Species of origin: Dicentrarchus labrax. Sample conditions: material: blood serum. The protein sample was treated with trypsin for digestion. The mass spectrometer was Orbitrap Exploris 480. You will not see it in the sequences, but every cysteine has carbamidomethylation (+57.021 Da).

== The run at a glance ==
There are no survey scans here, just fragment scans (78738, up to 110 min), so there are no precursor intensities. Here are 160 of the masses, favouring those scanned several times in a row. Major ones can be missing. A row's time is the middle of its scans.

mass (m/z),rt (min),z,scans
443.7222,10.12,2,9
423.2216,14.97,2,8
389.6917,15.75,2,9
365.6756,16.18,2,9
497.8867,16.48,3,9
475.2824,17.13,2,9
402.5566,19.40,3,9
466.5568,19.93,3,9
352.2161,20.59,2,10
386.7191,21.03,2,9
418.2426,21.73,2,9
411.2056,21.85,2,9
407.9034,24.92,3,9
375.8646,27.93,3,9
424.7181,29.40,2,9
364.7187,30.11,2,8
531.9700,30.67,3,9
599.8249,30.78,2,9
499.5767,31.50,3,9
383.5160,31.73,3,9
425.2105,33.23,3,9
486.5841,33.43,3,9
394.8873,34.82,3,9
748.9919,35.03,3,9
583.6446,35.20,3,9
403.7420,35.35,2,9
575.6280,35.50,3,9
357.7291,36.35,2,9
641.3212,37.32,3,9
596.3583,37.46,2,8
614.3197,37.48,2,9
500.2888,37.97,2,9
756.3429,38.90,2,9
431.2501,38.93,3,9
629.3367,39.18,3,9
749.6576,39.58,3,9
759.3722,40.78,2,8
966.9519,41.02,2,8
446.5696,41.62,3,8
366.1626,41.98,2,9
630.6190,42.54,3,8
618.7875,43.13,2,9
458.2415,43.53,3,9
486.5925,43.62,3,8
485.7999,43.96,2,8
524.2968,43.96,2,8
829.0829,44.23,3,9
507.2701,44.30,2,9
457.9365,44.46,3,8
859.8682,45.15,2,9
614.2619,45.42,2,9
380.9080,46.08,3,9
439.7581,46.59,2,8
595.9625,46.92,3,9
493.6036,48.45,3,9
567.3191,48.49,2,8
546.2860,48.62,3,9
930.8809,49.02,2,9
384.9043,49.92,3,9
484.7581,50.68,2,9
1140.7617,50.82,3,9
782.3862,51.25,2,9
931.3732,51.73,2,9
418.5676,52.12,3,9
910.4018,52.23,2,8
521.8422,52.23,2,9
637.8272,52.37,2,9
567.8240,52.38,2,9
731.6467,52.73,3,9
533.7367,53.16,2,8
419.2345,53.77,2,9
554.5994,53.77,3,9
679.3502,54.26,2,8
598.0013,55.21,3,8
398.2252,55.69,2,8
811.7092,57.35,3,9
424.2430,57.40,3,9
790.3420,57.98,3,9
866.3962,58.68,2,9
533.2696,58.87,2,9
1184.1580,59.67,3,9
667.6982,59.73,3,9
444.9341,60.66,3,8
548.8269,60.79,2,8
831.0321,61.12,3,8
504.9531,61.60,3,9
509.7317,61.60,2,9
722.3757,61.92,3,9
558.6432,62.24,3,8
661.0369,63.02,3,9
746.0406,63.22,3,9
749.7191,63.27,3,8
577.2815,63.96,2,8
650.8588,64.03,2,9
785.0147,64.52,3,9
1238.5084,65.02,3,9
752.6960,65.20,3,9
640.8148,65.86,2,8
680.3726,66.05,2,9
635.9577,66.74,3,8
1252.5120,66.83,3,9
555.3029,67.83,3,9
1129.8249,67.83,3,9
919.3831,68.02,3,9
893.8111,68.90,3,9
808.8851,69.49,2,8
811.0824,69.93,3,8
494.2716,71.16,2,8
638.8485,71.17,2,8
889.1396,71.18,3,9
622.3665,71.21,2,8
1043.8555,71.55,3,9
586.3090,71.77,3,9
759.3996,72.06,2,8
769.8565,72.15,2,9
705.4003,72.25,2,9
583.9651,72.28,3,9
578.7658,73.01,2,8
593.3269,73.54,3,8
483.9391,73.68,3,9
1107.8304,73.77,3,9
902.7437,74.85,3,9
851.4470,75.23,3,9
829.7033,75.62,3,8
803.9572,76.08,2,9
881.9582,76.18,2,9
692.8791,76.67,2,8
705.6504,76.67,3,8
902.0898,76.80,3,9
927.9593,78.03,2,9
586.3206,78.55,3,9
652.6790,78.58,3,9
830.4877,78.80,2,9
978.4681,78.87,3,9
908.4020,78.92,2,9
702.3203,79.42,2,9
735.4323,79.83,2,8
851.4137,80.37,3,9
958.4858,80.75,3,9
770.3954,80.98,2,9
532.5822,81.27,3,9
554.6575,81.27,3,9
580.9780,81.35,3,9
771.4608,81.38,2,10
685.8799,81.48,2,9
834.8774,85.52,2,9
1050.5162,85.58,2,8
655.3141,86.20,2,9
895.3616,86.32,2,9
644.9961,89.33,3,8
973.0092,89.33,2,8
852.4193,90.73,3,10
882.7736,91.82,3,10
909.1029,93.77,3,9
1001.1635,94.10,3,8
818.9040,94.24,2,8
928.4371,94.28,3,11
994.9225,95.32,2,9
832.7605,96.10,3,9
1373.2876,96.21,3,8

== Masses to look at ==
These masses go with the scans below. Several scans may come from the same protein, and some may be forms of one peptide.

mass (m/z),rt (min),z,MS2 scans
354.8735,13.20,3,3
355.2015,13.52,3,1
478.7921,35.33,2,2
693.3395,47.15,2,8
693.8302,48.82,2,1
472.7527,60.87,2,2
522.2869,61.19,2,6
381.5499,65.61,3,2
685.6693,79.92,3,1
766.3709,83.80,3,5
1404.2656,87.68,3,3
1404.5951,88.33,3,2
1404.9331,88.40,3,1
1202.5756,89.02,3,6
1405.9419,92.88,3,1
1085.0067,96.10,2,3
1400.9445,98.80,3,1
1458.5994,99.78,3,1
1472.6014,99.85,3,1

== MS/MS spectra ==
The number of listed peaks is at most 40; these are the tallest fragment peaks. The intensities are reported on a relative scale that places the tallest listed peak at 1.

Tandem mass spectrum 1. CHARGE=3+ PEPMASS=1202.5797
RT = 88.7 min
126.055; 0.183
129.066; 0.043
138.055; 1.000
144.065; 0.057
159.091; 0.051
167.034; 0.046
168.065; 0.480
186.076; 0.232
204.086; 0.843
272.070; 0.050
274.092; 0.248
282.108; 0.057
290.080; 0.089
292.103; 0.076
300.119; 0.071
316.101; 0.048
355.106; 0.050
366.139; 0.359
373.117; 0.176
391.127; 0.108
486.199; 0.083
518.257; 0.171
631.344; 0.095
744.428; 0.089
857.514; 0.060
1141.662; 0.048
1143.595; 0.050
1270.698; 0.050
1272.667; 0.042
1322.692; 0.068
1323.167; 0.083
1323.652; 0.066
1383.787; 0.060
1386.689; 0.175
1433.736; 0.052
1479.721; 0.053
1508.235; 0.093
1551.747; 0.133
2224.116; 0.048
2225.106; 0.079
Ions assigned:
* 518.257 = y4
* 631.344 = y5
* 744.428 = y6
* 857.514 = y7
* 1141.662 = y10
* 1270.698 = y11
* 1383.787 = y12
* 1386.689 = y25(2+)
* 1479.721 = y26(2+)
* 1508.235 = y27(2+)
* 1551.747 = y28(2+)
* 290.080 = b2
* 391.127 = b3
* 272.070 = b2-18
* 373.117 = b3-18
* 486.199 = b4-18
* 159.091 = imm W
Putative IDs:
1. ECTISGWGATEESEYGTNHLLEANVLLINQEK: 90%
Protein: trypsin (A0A8C4NXA2)

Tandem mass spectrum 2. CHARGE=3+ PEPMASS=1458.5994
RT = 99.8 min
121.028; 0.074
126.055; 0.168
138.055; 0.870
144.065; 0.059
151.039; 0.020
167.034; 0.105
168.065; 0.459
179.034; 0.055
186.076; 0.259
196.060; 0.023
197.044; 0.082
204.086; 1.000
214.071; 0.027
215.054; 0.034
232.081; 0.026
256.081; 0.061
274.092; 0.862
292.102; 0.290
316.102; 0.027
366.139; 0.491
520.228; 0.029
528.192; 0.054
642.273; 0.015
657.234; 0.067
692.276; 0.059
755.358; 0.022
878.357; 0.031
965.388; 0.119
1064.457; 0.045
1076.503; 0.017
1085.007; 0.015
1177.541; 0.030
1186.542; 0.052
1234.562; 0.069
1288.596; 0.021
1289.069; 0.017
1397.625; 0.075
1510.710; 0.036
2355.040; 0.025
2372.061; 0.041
Ions assigned:
* 520.228 = y4
* 692.276 = y6
* 878.357 = y7
* 965.388 = y8
* 1064.457 = y9
* 1177.541 = y10
* 1234.562 = y11
* 1397.625 = y12
* 1510.710 = y13
* 642.273 = b6-17
* 755.358 = b7-17
* 138.055 = ox HexNAc fragment
* 144.065 = ox HexNAc fragment
* 168.065 = ox HexNAc-2H2O
* 186.076 = ox HexNAc-H2O
* 204.086 = ox HexNAc
* 274.092 = ox NeuAc-H2O
* 292.102 = ox NeuAc
* 366.139 = ox HexHexNAc
* 528.192 = ox Hex2HexNAc
* 657.234 = ox HexHexNAcNeuAc
* 1085.007 = Y0(2+)
* 1186.542 = Y1(2+)
* 2372.061 = Y1
Putative IDs:
1. QN[+2204.7724]STDIIYGLVSWGDQCGR: 90%
Protein: trypsin (A0A8C4NXA2)

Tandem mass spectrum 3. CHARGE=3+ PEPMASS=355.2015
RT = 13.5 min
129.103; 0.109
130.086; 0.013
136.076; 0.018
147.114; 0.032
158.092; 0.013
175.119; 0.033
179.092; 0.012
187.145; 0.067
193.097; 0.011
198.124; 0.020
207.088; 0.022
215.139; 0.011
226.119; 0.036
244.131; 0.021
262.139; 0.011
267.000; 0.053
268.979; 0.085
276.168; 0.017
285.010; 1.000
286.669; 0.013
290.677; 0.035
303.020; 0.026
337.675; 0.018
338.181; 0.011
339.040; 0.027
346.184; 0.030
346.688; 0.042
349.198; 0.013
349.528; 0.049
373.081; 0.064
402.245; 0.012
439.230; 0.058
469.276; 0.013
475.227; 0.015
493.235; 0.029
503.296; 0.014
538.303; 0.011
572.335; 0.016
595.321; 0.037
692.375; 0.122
Ions assigned:
* 175.119 = y1
* 276.168 = y2
* 439.230 = y3
* 538.303 = y4
* 595.321 = y5
* 692.375 = y6
* 346.688 = y6(2+)
* 244.131 = b2
* 469.276 = b4
* 158.092 = y1-17
* 338.181 = y6-17(2+)
* 226.119 = b2-18
* 349.198 = prec-18(3+)
* 349.528 = prec-17(3+)
* 136.076 = imm Y
Putative IDs:
1. KN[+0.9840]KPGVYTR: 99%
Protein: trypsin (A0A8C4NXA2)

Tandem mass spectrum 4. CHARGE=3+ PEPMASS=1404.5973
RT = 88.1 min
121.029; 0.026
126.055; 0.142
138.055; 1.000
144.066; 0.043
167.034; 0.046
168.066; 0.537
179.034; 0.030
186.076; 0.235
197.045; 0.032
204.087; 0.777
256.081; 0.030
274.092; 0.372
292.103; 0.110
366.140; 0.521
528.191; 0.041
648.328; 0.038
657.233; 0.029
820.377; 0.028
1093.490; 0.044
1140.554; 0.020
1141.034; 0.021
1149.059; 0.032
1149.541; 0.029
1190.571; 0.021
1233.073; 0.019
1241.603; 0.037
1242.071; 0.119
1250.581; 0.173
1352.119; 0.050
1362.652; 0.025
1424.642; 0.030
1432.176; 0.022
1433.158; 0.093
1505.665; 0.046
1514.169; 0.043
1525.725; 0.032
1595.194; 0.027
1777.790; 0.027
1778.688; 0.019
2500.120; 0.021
Ions assigned:
* 648.328 = y5
* 820.377 = y7
* 1093.490 = y9
* 1525.725 = y13
* 138.055 = ox HexNAc fragment
* 144.066 = ox HexNAc fragment
* 168.066 = ox HexNAc-2H2O
* 186.076 = ox HexNAc-H2O
* 204.087 = ox HexNAc
* 274.092 = ox NeuAc-H2O
* 292.103 = ox NeuAc
* 366.140 = ox HexHexNAc
* 528.191 = ox Hex2HexNAc
* 657.233 = ox HexHexNAcNeuAc
* 1149.059 = Y0(2+)
* 1433.158 = Y3(2+)
Putative IDs:
1. QN[+1913.6770]STDIIYGLVSWGDQCGRK isolated at M+1: 90%
Protein: trypsin (A0A8C4NXA2)

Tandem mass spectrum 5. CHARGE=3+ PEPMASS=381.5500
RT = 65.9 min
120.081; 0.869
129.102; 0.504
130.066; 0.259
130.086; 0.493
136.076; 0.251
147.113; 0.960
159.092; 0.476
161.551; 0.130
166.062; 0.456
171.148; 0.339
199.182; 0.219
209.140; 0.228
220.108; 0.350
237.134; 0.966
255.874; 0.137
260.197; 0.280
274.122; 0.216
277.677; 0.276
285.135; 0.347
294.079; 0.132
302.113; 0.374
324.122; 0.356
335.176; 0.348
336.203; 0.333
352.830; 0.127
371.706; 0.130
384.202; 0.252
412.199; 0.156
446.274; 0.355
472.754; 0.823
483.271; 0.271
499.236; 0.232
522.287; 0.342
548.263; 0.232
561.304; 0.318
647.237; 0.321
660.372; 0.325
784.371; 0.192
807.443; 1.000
Ions assigned:
* 147.113 = y1
* 260.197 = y2
* 446.274 = y3
* 561.304 = y4
* 660.372 = y5
* 807.443 = y6
* 472.754 = y7(2+)
* 522.287 = y8(2+)
* 336.203 = b3
* 483.271 = b4
* 129.102 = y1-18
* 130.086 = y1-17
* 171.148 = a2
* 209.140 = int. VH-28
* 237.134 = int. VH
* 285.135 = int. HF
* 302.113 = int. DW
* 384.202 = int. VHF
* 120.081 = imm F
* 159.092 = imm W
Putative IDs:
1. VVHFVDWIK: 99%
Protein: trypsin (A0A8C4NXA2)

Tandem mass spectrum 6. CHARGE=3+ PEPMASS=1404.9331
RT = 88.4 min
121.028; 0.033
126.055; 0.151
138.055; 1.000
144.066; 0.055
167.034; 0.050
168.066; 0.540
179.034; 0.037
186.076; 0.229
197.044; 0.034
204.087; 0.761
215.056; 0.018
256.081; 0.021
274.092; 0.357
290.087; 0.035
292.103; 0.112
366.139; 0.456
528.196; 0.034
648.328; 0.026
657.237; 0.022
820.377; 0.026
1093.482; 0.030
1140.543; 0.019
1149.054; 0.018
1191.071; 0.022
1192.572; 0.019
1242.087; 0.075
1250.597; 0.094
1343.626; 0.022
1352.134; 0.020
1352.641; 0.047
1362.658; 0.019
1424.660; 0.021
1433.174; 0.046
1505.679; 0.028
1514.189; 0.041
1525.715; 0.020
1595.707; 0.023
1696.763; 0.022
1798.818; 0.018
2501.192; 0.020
Ions assigned:
* 648.328 = y5
* 820.377 = y7
* 1093.482 = y9
* 1192.572 = y10
* 1362.658 = y12
* 1525.715 = y13
* 138.055 = ox HexNAc fragment
* 144.066 = ox HexNAc fragment
* 168.066 = ox HexNAc-2H2O
* 186.076 = ox HexNAc-H2O
* 204.087 = ox HexNAc
* 274.092 = ox NeuAc-H2O
* 292.103 = ox NeuAc
* 366.139 = ox HexHexNAc
* 528.196 = ox Hex2HexNAc
* 657.237 = ox HexHexNAcNeuAc
* 1149.054 = Y0(2+)
* 1250.597 = Y1(2+)
* 1352.134 = Y2(2+)
* 1433.174 = Y3(2+)
* 1514.189 = Y4(2+)
* 1352.641 = Y2(2+) M+1
Putative IDs:
1. QN[+1913.6770]STDIIYGLVSWGDQCGRK isolated at M+2: 90%
Protein: trypsin (A0A8C4NXA2)

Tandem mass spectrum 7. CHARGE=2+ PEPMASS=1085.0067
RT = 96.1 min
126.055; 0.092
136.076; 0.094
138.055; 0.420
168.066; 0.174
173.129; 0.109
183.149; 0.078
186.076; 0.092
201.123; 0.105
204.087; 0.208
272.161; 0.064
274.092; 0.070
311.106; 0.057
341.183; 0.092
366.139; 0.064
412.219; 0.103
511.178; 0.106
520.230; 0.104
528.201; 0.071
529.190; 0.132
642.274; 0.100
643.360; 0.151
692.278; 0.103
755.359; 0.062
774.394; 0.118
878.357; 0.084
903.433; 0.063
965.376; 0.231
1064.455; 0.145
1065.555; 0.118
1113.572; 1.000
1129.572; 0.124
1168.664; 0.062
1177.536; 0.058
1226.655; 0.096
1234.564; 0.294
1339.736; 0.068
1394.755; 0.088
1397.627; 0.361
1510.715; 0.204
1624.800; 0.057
Ions assigned:
* 520.230 = y4
* 692.278 = y6
* 878.357 = y7
* 1064.455 = y9
* 1177.536 = y10
* 1234.564 = y11
* 1397.627 = y12
* 1510.715 = y13
* 528.201 = b5-18
* 529.190 = b5-17
* 642.274 = b6-17
* 755.359 = b7-17
* 136.076 = imm Y
Putative IDs:
1. QNSTDIIYGLVSWGDQCGR: 99%
Protein: trypsin (A0A8C4NXA2)
Probable second peptide in the scan: SIASAPALIKSEPEPIYM[+15.9949]LIPLEMPSANVR/3 at m/z 1085.25, with b2 201.123, b3 272.161, y7 774.394, y8 903.433, y10 1113.572, b12 1168.664, y11 1226.655, y12 1339.736, b14 1394.755

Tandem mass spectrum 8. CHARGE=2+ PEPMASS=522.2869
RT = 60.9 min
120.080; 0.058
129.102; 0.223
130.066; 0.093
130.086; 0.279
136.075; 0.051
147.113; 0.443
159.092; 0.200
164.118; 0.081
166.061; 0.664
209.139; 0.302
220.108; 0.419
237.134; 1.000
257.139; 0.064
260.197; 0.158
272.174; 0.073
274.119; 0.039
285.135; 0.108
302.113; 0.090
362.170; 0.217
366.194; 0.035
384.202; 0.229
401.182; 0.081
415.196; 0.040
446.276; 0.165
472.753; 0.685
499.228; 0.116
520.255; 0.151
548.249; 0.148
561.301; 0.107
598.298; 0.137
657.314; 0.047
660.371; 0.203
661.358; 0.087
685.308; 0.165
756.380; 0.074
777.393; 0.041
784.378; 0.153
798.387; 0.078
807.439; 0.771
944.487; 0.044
Relative to scan 5, the neutral mass is about 99.07 Da lighter. The peaks in common include scan 5's y1, y2, y3, y4, y5, y6 and y7(2+). Moved by the same mass: that scan's b3 to 237.134 (b2 here), b4 to 384.202 (b3 here).
Ions assigned:
* 147.113 = y1
* 260.197 = y2
* 446.276 = y3
* 561.301 = y4
* 660.371 = y5
* 807.439 = y6
* 472.753 = y7(2+)
* 237.134 = b2
* 384.202 = b3
* 598.298 = b5
* 784.378 = b6
* 129.102 = y1-18
* 130.086 = y1-17
* 366.194 = b3-18
* 209.139 = a2
* 756.380 = a6
* 257.139 = int. HF-28
* 274.119 = int. DW-28
* 285.135 = int. HF
* 302.113 = int. DW
* 362.170 = int. FVD
* 401.182 = int. VDW
* 415.196 = int. DWI
* 499.228 = int. HFVD
* 548.249 = int. FVDW
* 120.080 = imm F
* 159.092 = imm W
Putative IDs:
1. VHFVDWIK: 99%
Protein: trypsin (A0A8C4NXA2)

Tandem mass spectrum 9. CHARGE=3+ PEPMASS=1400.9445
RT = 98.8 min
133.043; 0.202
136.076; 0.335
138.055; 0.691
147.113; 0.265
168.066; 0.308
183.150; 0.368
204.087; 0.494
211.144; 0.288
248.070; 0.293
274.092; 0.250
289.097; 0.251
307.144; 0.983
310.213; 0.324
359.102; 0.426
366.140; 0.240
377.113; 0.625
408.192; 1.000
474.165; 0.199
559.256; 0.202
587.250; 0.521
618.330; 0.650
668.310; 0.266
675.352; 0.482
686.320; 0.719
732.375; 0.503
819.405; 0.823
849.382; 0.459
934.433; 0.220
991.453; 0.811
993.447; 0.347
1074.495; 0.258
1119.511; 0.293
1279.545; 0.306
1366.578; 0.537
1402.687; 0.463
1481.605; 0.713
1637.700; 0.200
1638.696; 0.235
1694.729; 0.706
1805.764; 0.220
Ions assigned:
* 147.113 = y1
* 307.144 = y2
* 408.192 = y3
* 618.330 = y5
* 675.352 = y6
* 732.375 = y7
* 819.405 = y8
* 934.433 = y9
* 991.453 = y10
* 1119.511 = y11
* 1279.545 = y12
* 1366.578 = y13
* 1481.605 = y14
* 1637.700 = y16
* 1694.729 = y17
* 248.070 = b2
* 377.113 = b3
* 474.165 = b4
* 587.250 = b5
* 686.320 = b6
* 849.382 = b7
* 993.447 = b9
* 1805.764 = y18-17
* 359.102 = b3-18
* 668.310 = b6-18
* 1074.495 = b10-18
* 133.043 = a1
* 559.256 = a5
* 183.150 = int. PI-28
* 211.144 = int. PI
* 289.097 = int. CQ
* 310.213 = int. PIV
* 136.076 = imm Y
* 1638.696 = y16 M+1
Putative IDs:
1. CSEPIVYGSVLDNTMFCAGYLQGGVDSCQGDSGGPLTCK isolated at M+1: 98%
Protein: trypsin (A0A8C4NXA2)

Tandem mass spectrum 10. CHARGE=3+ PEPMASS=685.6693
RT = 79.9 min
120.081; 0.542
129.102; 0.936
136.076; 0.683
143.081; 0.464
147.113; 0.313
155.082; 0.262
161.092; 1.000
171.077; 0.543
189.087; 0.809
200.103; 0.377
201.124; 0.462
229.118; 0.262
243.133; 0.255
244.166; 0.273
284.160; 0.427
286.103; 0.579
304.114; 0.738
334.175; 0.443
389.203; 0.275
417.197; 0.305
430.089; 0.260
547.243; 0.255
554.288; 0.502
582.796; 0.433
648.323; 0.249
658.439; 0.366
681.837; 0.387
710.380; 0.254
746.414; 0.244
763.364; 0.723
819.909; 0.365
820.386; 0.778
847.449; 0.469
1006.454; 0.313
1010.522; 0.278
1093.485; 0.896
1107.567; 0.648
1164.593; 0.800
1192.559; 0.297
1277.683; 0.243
Ions assigned:
* 147.113 = y1
* 648.323 = y5
* 763.364 = y6
* 820.386 = y7
* 1006.454 = y8
* 1093.485 = y9
* 547.243 = y9(2+)
* 1192.559 = y10
* 681.837 = y12(2+)
* 819.909 = y14(2+)
* 189.087 = b2
* 304.114 = b3
* 417.197 = b4
* 129.102 = y1-18
* 171.077 = b2-18
* 286.103 = b3-18
* 161.092 = a2
* 389.203 = a4
* 201.124 = int. DI-28
* 229.118 = int. DI
* 334.175 = int. IYG
* 136.076 = imm Y
Putative IDs:
1. STDIIYGLVSWGDQCGRK: 99%
Protein: trypsin (A0A8C4NXA2)

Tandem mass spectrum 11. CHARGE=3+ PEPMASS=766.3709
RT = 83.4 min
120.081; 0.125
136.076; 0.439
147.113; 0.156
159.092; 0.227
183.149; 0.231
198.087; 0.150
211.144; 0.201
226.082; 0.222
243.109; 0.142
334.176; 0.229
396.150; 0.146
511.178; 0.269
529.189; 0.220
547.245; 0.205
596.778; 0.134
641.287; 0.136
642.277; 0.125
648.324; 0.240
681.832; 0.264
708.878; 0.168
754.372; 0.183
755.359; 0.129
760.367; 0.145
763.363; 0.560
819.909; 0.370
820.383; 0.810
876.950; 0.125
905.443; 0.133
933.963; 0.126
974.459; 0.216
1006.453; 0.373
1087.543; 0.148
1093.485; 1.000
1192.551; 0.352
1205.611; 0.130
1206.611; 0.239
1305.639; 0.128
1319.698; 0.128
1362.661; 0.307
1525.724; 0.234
Against scan 7, the neutral mass is about 128.09 Da heavier. Shifted by that mass: scan 7's y4 to 648.324 (y5 here), y7 to 1006.453 (y8 here), y9 to 1192.551 (y10 here), y10 to 1305.639 (y11 here), y11 to 1362.661 (y12 here).
Ions assigned:
* 147.113 = y1
* 648.324 = y5
* 1006.453 = y8
* 1093.485 = y9
* 547.245 = y9(2+)
* 1192.551 = y10
* 596.778 = y10(2+)
* 1305.639 = y11
* 1362.661 = y12
* 681.832 = y12(2+)
* 1525.724 = y13
* 819.909 = y14(2+)
* 933.963 = y16(2+)
* 243.109 = b2
* 226.082 = b2-17
* 529.189 = b5-17
* 641.287 = b6-18
* 642.277 = b6-17
* 754.372 = b7-18
* 755.359 = b7-17
* 974.459 = b9-18
* 1087.543 = b10-18
* 760.367 = prec-18(3+)
* 334.176 = int. IYG
* 136.076 = imm Y
* 159.092 = imm W
Putative IDs:
1. QNSTDIIYGLVSWGDQCGRK: 99%
Protein: trypsin (A0A8C4NXA2)

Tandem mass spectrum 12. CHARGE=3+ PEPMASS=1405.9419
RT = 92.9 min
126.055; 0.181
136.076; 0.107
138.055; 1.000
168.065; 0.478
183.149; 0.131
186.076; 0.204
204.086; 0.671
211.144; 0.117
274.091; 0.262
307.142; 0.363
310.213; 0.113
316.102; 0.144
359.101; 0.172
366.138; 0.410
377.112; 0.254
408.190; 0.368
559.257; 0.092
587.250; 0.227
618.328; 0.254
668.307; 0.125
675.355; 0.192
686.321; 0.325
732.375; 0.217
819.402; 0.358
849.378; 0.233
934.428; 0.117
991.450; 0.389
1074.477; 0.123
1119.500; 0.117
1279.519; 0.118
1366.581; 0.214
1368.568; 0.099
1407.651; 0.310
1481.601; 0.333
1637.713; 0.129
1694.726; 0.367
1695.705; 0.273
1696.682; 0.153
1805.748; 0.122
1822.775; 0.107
Ions assigned:
* 307.142 = y2
* 408.190 = y3
* 618.328 = y5
* 675.355 = y6
* 732.375 = y7
* 819.402 = y8
* 934.428 = y9
* 991.450 = y10
* 1119.500 = y11
* 1279.519 = y12
* 1366.581 = y13
* 1481.601 = y14
* 1637.713 = y16
* 1694.726 = y17
* 1822.775 = y18
* 377.112 = b3
* 587.250 = b5
* 686.321 = b6
* 849.378 = b7
* 1805.748 = y18-17
* 359.101 = b3-18
* 668.307 = b6-18
* 1074.477 = b10-18
* 559.257 = a5
* 183.149 = int. PI-28
* 211.144 = int. PI
* 310.213 = int. PIV
* 136.076 = imm Y
Putative IDs:
1. CSEPIVYGSVLDNTM[+15.9949]FCAGYLQGGVDSCQGDSGGPLTCK: 99%
Protein: trypsin (A0A8C4NXA2)

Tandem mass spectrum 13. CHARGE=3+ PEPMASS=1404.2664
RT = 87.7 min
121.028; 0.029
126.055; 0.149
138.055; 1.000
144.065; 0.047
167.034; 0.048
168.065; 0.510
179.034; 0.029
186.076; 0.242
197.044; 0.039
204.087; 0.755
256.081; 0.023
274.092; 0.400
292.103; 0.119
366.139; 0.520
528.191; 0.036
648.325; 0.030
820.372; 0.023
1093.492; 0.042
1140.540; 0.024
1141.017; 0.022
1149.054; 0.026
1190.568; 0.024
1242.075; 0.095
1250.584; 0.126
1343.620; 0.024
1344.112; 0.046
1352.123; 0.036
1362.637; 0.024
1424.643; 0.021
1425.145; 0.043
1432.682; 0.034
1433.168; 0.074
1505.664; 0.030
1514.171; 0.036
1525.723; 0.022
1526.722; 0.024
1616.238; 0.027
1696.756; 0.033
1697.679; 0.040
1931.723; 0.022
Ions assigned:
* 648.325 = y5
* 820.372 = y7
* 1093.492 = y9
* 1525.723 = y13
* 138.055 = ox HexNAc fragment
* 144.065 = ox HexNAc fragment
* 168.065 = ox HexNAc-2H2O
* 186.076 = ox HexNAc-H2O
* 204.087 = ox HexNAc
* 274.092 = ox NeuAc-H2O
* 292.103 = ox NeuAc
* 366.139 = ox HexHexNAc
* 528.191 = ox Hex2HexNAc
* 1149.054 = Y0(2+)
* 1250.584 = Y1(2+)
* 1352.123 = Y2(2+)
* 1433.168 = Y3(2+)
* 1514.171 = Y4(2+)
* 1526.722 = y13 M+1
Putative IDs:
1. QN[+1913.6770]STDIIYGLVSWGDQCGRK: 90%
Protein: trypsin (A0A8C4NXA2)

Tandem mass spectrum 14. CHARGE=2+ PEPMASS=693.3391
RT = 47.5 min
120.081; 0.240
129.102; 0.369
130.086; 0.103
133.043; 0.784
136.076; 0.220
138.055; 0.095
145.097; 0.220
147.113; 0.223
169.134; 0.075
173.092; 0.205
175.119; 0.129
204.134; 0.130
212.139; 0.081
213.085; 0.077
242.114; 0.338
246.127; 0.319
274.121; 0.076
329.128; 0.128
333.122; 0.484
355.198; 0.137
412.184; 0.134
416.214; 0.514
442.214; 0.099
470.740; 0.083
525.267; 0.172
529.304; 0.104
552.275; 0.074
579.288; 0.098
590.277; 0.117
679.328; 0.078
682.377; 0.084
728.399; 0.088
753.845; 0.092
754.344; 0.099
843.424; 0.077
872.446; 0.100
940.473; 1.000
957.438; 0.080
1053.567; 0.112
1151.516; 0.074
Ions assigned:
* 147.113 = y1
* 204.134 = y2
* 416.214 = y4
* 529.304 = y5
* 728.399 = y7
* 843.424 = y8
* 940.473 = y9
* 470.740 = y9(2+)
* 1053.567 = y10
* 173.092 = b2
* 333.122 = b3
* 129.102 = y1-18
* 130.086 = y1-17
* 145.097 = a2
* 213.085 = int. PD
* 246.127 = int. CL-28
* 274.121 = int. CL
* 412.184 = int. PDAQ
* 442.214 = int. ACLP
* 525.267 = int. PDAQL
* 133.043 = imm C(cam)
Putative IDs:
1. TACLPDAQLPDGK: 99%
Protein: trypsin (A0A8C4NXA2)

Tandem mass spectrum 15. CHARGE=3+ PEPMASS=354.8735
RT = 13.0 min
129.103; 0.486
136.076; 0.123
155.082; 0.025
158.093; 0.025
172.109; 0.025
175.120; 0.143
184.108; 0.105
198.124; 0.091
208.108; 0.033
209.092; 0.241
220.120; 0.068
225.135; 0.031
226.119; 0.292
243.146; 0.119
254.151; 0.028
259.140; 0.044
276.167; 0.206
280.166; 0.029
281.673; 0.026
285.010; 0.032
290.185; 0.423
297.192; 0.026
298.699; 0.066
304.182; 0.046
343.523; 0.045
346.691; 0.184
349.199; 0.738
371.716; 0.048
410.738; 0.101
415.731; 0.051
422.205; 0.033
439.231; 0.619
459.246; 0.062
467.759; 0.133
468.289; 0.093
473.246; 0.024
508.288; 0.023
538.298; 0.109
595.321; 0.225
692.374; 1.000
Against scan 3, the neutral mass is about 0.98 Da lighter. Recurring here: scan 3's y1, y2, y3, y4, y5, y6 and y6(2+). Shifted by that mass: that scan's b2 to 243.146, b4 to 468.289.
Ions assigned:
* 175.120 = y1
* 276.167 = y2
* 439.231 = y3
* 220.120 = y3(2+)
* 538.298 = y4
* 595.321 = y5
* 692.374 = y6
* 346.691 = y6(2+)
* 410.738 = y7(2+)
* 467.759 = y8(2+)
* 243.146 = b2
* 468.289 = b4
* 158.093 = y1-17
* 259.140 = y2-17
* 422.205 = y3-17
* 459.246 = y8-17(2+)
* 225.135 = b2-18
* 226.119 = b2-17
* 508.288 = b5-17
* 304.182 = b6-17(2+)
* 349.199 = prec-17(3+)
* 155.082 = int. PG
* 254.151 = int. PGV
* 136.076 = imm Y
Putative IDs:
1. KNKPGVYTR: 99%
Protein: trypsin (A0A8C4NXA2)

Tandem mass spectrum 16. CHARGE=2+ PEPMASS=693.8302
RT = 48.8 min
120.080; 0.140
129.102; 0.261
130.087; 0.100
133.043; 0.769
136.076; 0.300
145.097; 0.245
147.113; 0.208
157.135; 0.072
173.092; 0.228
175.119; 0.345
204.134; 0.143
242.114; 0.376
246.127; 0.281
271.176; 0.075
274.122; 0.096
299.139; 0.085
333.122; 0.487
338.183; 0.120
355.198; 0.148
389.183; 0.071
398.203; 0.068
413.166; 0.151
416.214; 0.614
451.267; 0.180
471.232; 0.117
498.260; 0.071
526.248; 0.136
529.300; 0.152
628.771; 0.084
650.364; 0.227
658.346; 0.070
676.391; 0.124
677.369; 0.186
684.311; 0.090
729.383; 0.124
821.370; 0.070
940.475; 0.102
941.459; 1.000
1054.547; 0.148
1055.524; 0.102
Against scan 14, this peptide measures about 0.98 Da heavier. Recurring here: that scan's b2, b3, y1, y2, y4 and y5. Shifted by that mass, divided by the ion's charge: scan 14's y7 to 729.383, y9 to 941.459, y9(2+) to 471.232, y10 to 1054.547.
Ions assigned:
* 147.113 = y1
* 204.134 = y2
* 416.214 = y4
* 529.300 = y5
* 658.346 = y6
* 729.383 = y7
* 941.459 = y9
* 471.232 = y9(2+)
* 1054.547 = y10
* 173.092 = b2
* 333.122 = b3
* 129.102 = y1-18
* 130.087 = y1-17
* 398.203 = y4-18
* 145.097 = a2
* 246.127 = int. CL-28
* 274.122 = int. CL
* 413.166 = int. PDAQ[+0.9840]
* 526.248 = int. PDAQ[+0.9840]L
* 133.043 = imm C(cam)
Putative IDs:
1. TACLPDAQ[+0.9840]LPDGK: 99%
Protein: trypsin (A0A8C4NXA2)

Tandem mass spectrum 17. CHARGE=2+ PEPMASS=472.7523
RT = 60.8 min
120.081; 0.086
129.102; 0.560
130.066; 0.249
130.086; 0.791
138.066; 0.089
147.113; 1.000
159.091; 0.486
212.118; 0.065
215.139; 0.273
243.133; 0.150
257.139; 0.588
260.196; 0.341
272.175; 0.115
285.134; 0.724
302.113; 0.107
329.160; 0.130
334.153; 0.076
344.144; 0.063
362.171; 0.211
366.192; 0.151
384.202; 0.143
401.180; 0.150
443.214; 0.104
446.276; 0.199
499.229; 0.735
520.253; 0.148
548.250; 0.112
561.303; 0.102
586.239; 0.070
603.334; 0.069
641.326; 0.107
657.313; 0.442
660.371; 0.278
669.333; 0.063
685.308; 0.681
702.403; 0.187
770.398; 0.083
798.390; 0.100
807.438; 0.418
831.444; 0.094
Relative to scan 8, the neutral mass is about 99.07 Da lighter. Shared peaks include scan 8's y1, y2, y3, y4, y5 and y6. Shifted by that mass: scan 8's b3 to 285.134 (b2 here), b5 to 499.229 (b4 here), b6 to 685.308 (b5 here).
Ions assigned:
* 147.113 = y1
* 260.196 = y2
* 446.276 = y3
* 561.303 = y4
* 660.371 = y5
* 807.438 = y6
* 285.134 = b2
* 384.202 = b3
* 499.229 = b4
* 685.308 = b5
* 798.390 = b6
* 129.102 = y1-18
* 130.086 = y1-17
* 366.192 = b3-18
* 334.153 = b5-18(2+)
* 257.139 = a2
* 657.313 = a5
* 770.398 = a6
* 302.113 = int. DW
* 362.171 = int. FVD
* 401.180 = int. VDW
* 548.250 = int. FVDW
* 120.081 = imm F
* 159.091 = imm W
Putative IDs:
1. HFVDWIK: 99%
Protein: trypsin (A0A8C4NXA2)

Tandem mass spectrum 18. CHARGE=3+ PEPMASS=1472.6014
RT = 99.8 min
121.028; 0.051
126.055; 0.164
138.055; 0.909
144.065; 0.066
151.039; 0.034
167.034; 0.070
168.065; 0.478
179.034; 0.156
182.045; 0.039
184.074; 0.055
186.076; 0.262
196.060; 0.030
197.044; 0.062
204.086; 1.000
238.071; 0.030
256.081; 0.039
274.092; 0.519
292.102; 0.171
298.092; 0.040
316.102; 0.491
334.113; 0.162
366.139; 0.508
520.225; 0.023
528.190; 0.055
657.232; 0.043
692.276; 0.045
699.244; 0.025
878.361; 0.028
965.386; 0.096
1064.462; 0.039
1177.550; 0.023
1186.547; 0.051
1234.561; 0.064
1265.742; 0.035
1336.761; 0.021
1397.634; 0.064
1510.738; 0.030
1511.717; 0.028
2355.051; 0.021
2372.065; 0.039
Ions assigned: none
Putative IDs: unknown

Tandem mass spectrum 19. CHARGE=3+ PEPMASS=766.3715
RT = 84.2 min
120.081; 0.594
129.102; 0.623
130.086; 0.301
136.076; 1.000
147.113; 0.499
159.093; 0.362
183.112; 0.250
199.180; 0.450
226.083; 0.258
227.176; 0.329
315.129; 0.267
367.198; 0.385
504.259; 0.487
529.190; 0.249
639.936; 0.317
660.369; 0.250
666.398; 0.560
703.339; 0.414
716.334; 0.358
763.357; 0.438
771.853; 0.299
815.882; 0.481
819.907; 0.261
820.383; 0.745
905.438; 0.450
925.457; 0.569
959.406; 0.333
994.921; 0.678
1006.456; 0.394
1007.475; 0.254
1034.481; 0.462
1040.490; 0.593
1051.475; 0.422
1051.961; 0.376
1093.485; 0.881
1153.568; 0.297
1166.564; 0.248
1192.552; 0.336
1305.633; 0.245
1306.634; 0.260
Same precursor as scan 11. Shared peaks include scan 11's y1, y8, y9, y10, y11 and y14(2+).
Ions assigned:
* 147.113 = y1
* 763.357 = y6
* 820.383 = y7
* 1006.456 = y8
* 1093.485 = y9
* 1192.552 = y10
* 1305.633 = y11
* 819.907 = y14(2+)
* 129.102 = y1-18
* 130.086 = y1-17
* 925.457 = y16-17(2+)
* 226.083 = b2-17
* 529.190 = b5-17
* 136.076 = imm Y
* 159.093 = imm W
* 1306.634 = y11 M+1
Putative IDs:
1. QNSTDIIYGLVSWGDQCGRK: 90%
Protein: trypsin (A0A8C4NXA2)

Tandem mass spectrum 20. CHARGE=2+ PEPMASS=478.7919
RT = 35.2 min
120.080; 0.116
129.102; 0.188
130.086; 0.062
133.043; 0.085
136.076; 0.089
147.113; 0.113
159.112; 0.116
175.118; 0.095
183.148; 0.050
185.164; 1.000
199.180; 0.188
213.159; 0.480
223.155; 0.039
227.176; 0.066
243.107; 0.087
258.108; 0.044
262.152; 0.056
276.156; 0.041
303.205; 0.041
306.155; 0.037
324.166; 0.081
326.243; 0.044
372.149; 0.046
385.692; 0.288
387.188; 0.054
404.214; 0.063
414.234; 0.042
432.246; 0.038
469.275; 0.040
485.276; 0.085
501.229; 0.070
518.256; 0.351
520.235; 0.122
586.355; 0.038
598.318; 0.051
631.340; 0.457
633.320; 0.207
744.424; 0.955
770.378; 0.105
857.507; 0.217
Against scan 1, this peptide measures about 2649.15 Da lighter. The peaks in common include that scan's y4, y5, y6 and y7.
Ions assigned:
* 147.113 = y1
* 276.156 = y2
* 404.214 = y3
* 518.256 = y4
* 631.340 = y5
* 744.424 = y6
* 857.507 = y7
* 213.159 = b2
* 326.243 = b3
* 129.102 = y1-18
* 130.086 = y1-17
* 387.188 = y3-17
* 501.229 = y4-17
* 185.164 = a2
* 199.180 = int. LL-28
* 227.176 = int. LL
* 243.107 = int. NQ
* 258.108 = int. QE
* 372.149 = int. NQE
* 469.275 = int. LINQ
Putative IDs:
1. VLLINQEK: 99%
Protein: trypsin (A0A8C4NXA2)

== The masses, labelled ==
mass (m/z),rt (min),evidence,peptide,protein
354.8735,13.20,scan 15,KNKPGVYTR,trypsin (A0A8C4NXA2)
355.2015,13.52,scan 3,KN[+0.9840]KPGVYTR,trypsin (A0A8C4NXA2)
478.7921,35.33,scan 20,VLLINQEK,trypsin (A0A8C4NXA2)
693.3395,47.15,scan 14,TACLPDAQLPDGK,trypsin (A0A8C4NXA2)
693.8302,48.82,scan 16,TACLPDAQ[+0.9840]LPDGK,trypsin (A0A8C4NXA2)
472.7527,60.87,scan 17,HFVDWIK,trypsin (A0A8C4NXA2)
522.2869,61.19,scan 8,VHFVDWIK,trypsin (A0A8C4NXA2)
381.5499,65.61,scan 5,VVHFVDWIK,trypsin (A0A8C4NXA2)
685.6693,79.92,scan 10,STDIIYGLVSWGDQCGRK,trypsin (A0A8C4NXA2)
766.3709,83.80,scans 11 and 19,QNSTDIIYGLVSWGDQCGRK,trypsin (A0A8C4NXA2)
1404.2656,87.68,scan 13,QN[+1913.6770]STDIIYGLVSWGDQCGRK,trypsin (A0A8C4NXA2)
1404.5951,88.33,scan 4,QN[+1913.6770]STDIIYGLVSWGDQCGRK isolated at M+1,trypsin (A0A8C4NXA2)
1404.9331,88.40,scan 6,QN[+1913.6770]STDIIYGLVSWGDQCGRK isolated at M+2,trypsin (A0A8C4NXA2)
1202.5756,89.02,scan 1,ECTISGWGATEESEYGTNHLLEANVLLINQEK,trypsin (A0A8C4NXA2)
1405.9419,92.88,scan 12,CSEPIVYGSVLDNTM[+15.9949]FCAGYLQGGVDSCQGDSGGPLTCK,trypsin (A0A8C4NXA2)
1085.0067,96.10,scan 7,QNSTDIIYGLVSWGDQCGR,trypsin (A0A8C4NXA2)
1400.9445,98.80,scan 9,CSEPIVYGSVLDNTMFCAGYLQGGVDSCQGDSGGPLTCK isolated at M+1,trypsin (A0A8C4NXA2)
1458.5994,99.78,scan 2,QN[+2204.7724]STDIIYGLVSWGDQCGR,trypsin (A0A8C4NXA2)
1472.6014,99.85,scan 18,not assigned,-

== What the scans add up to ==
- Scans 1, 2, 3, 4, 5, 6, 7, 8, 9, 10, 11, 12, 13, 14, 15, 16, 17, 19 and 20: 11 peptides of trypsin (A0A8C4NXA2). These scans cover residues 451-571 of its 579 residues.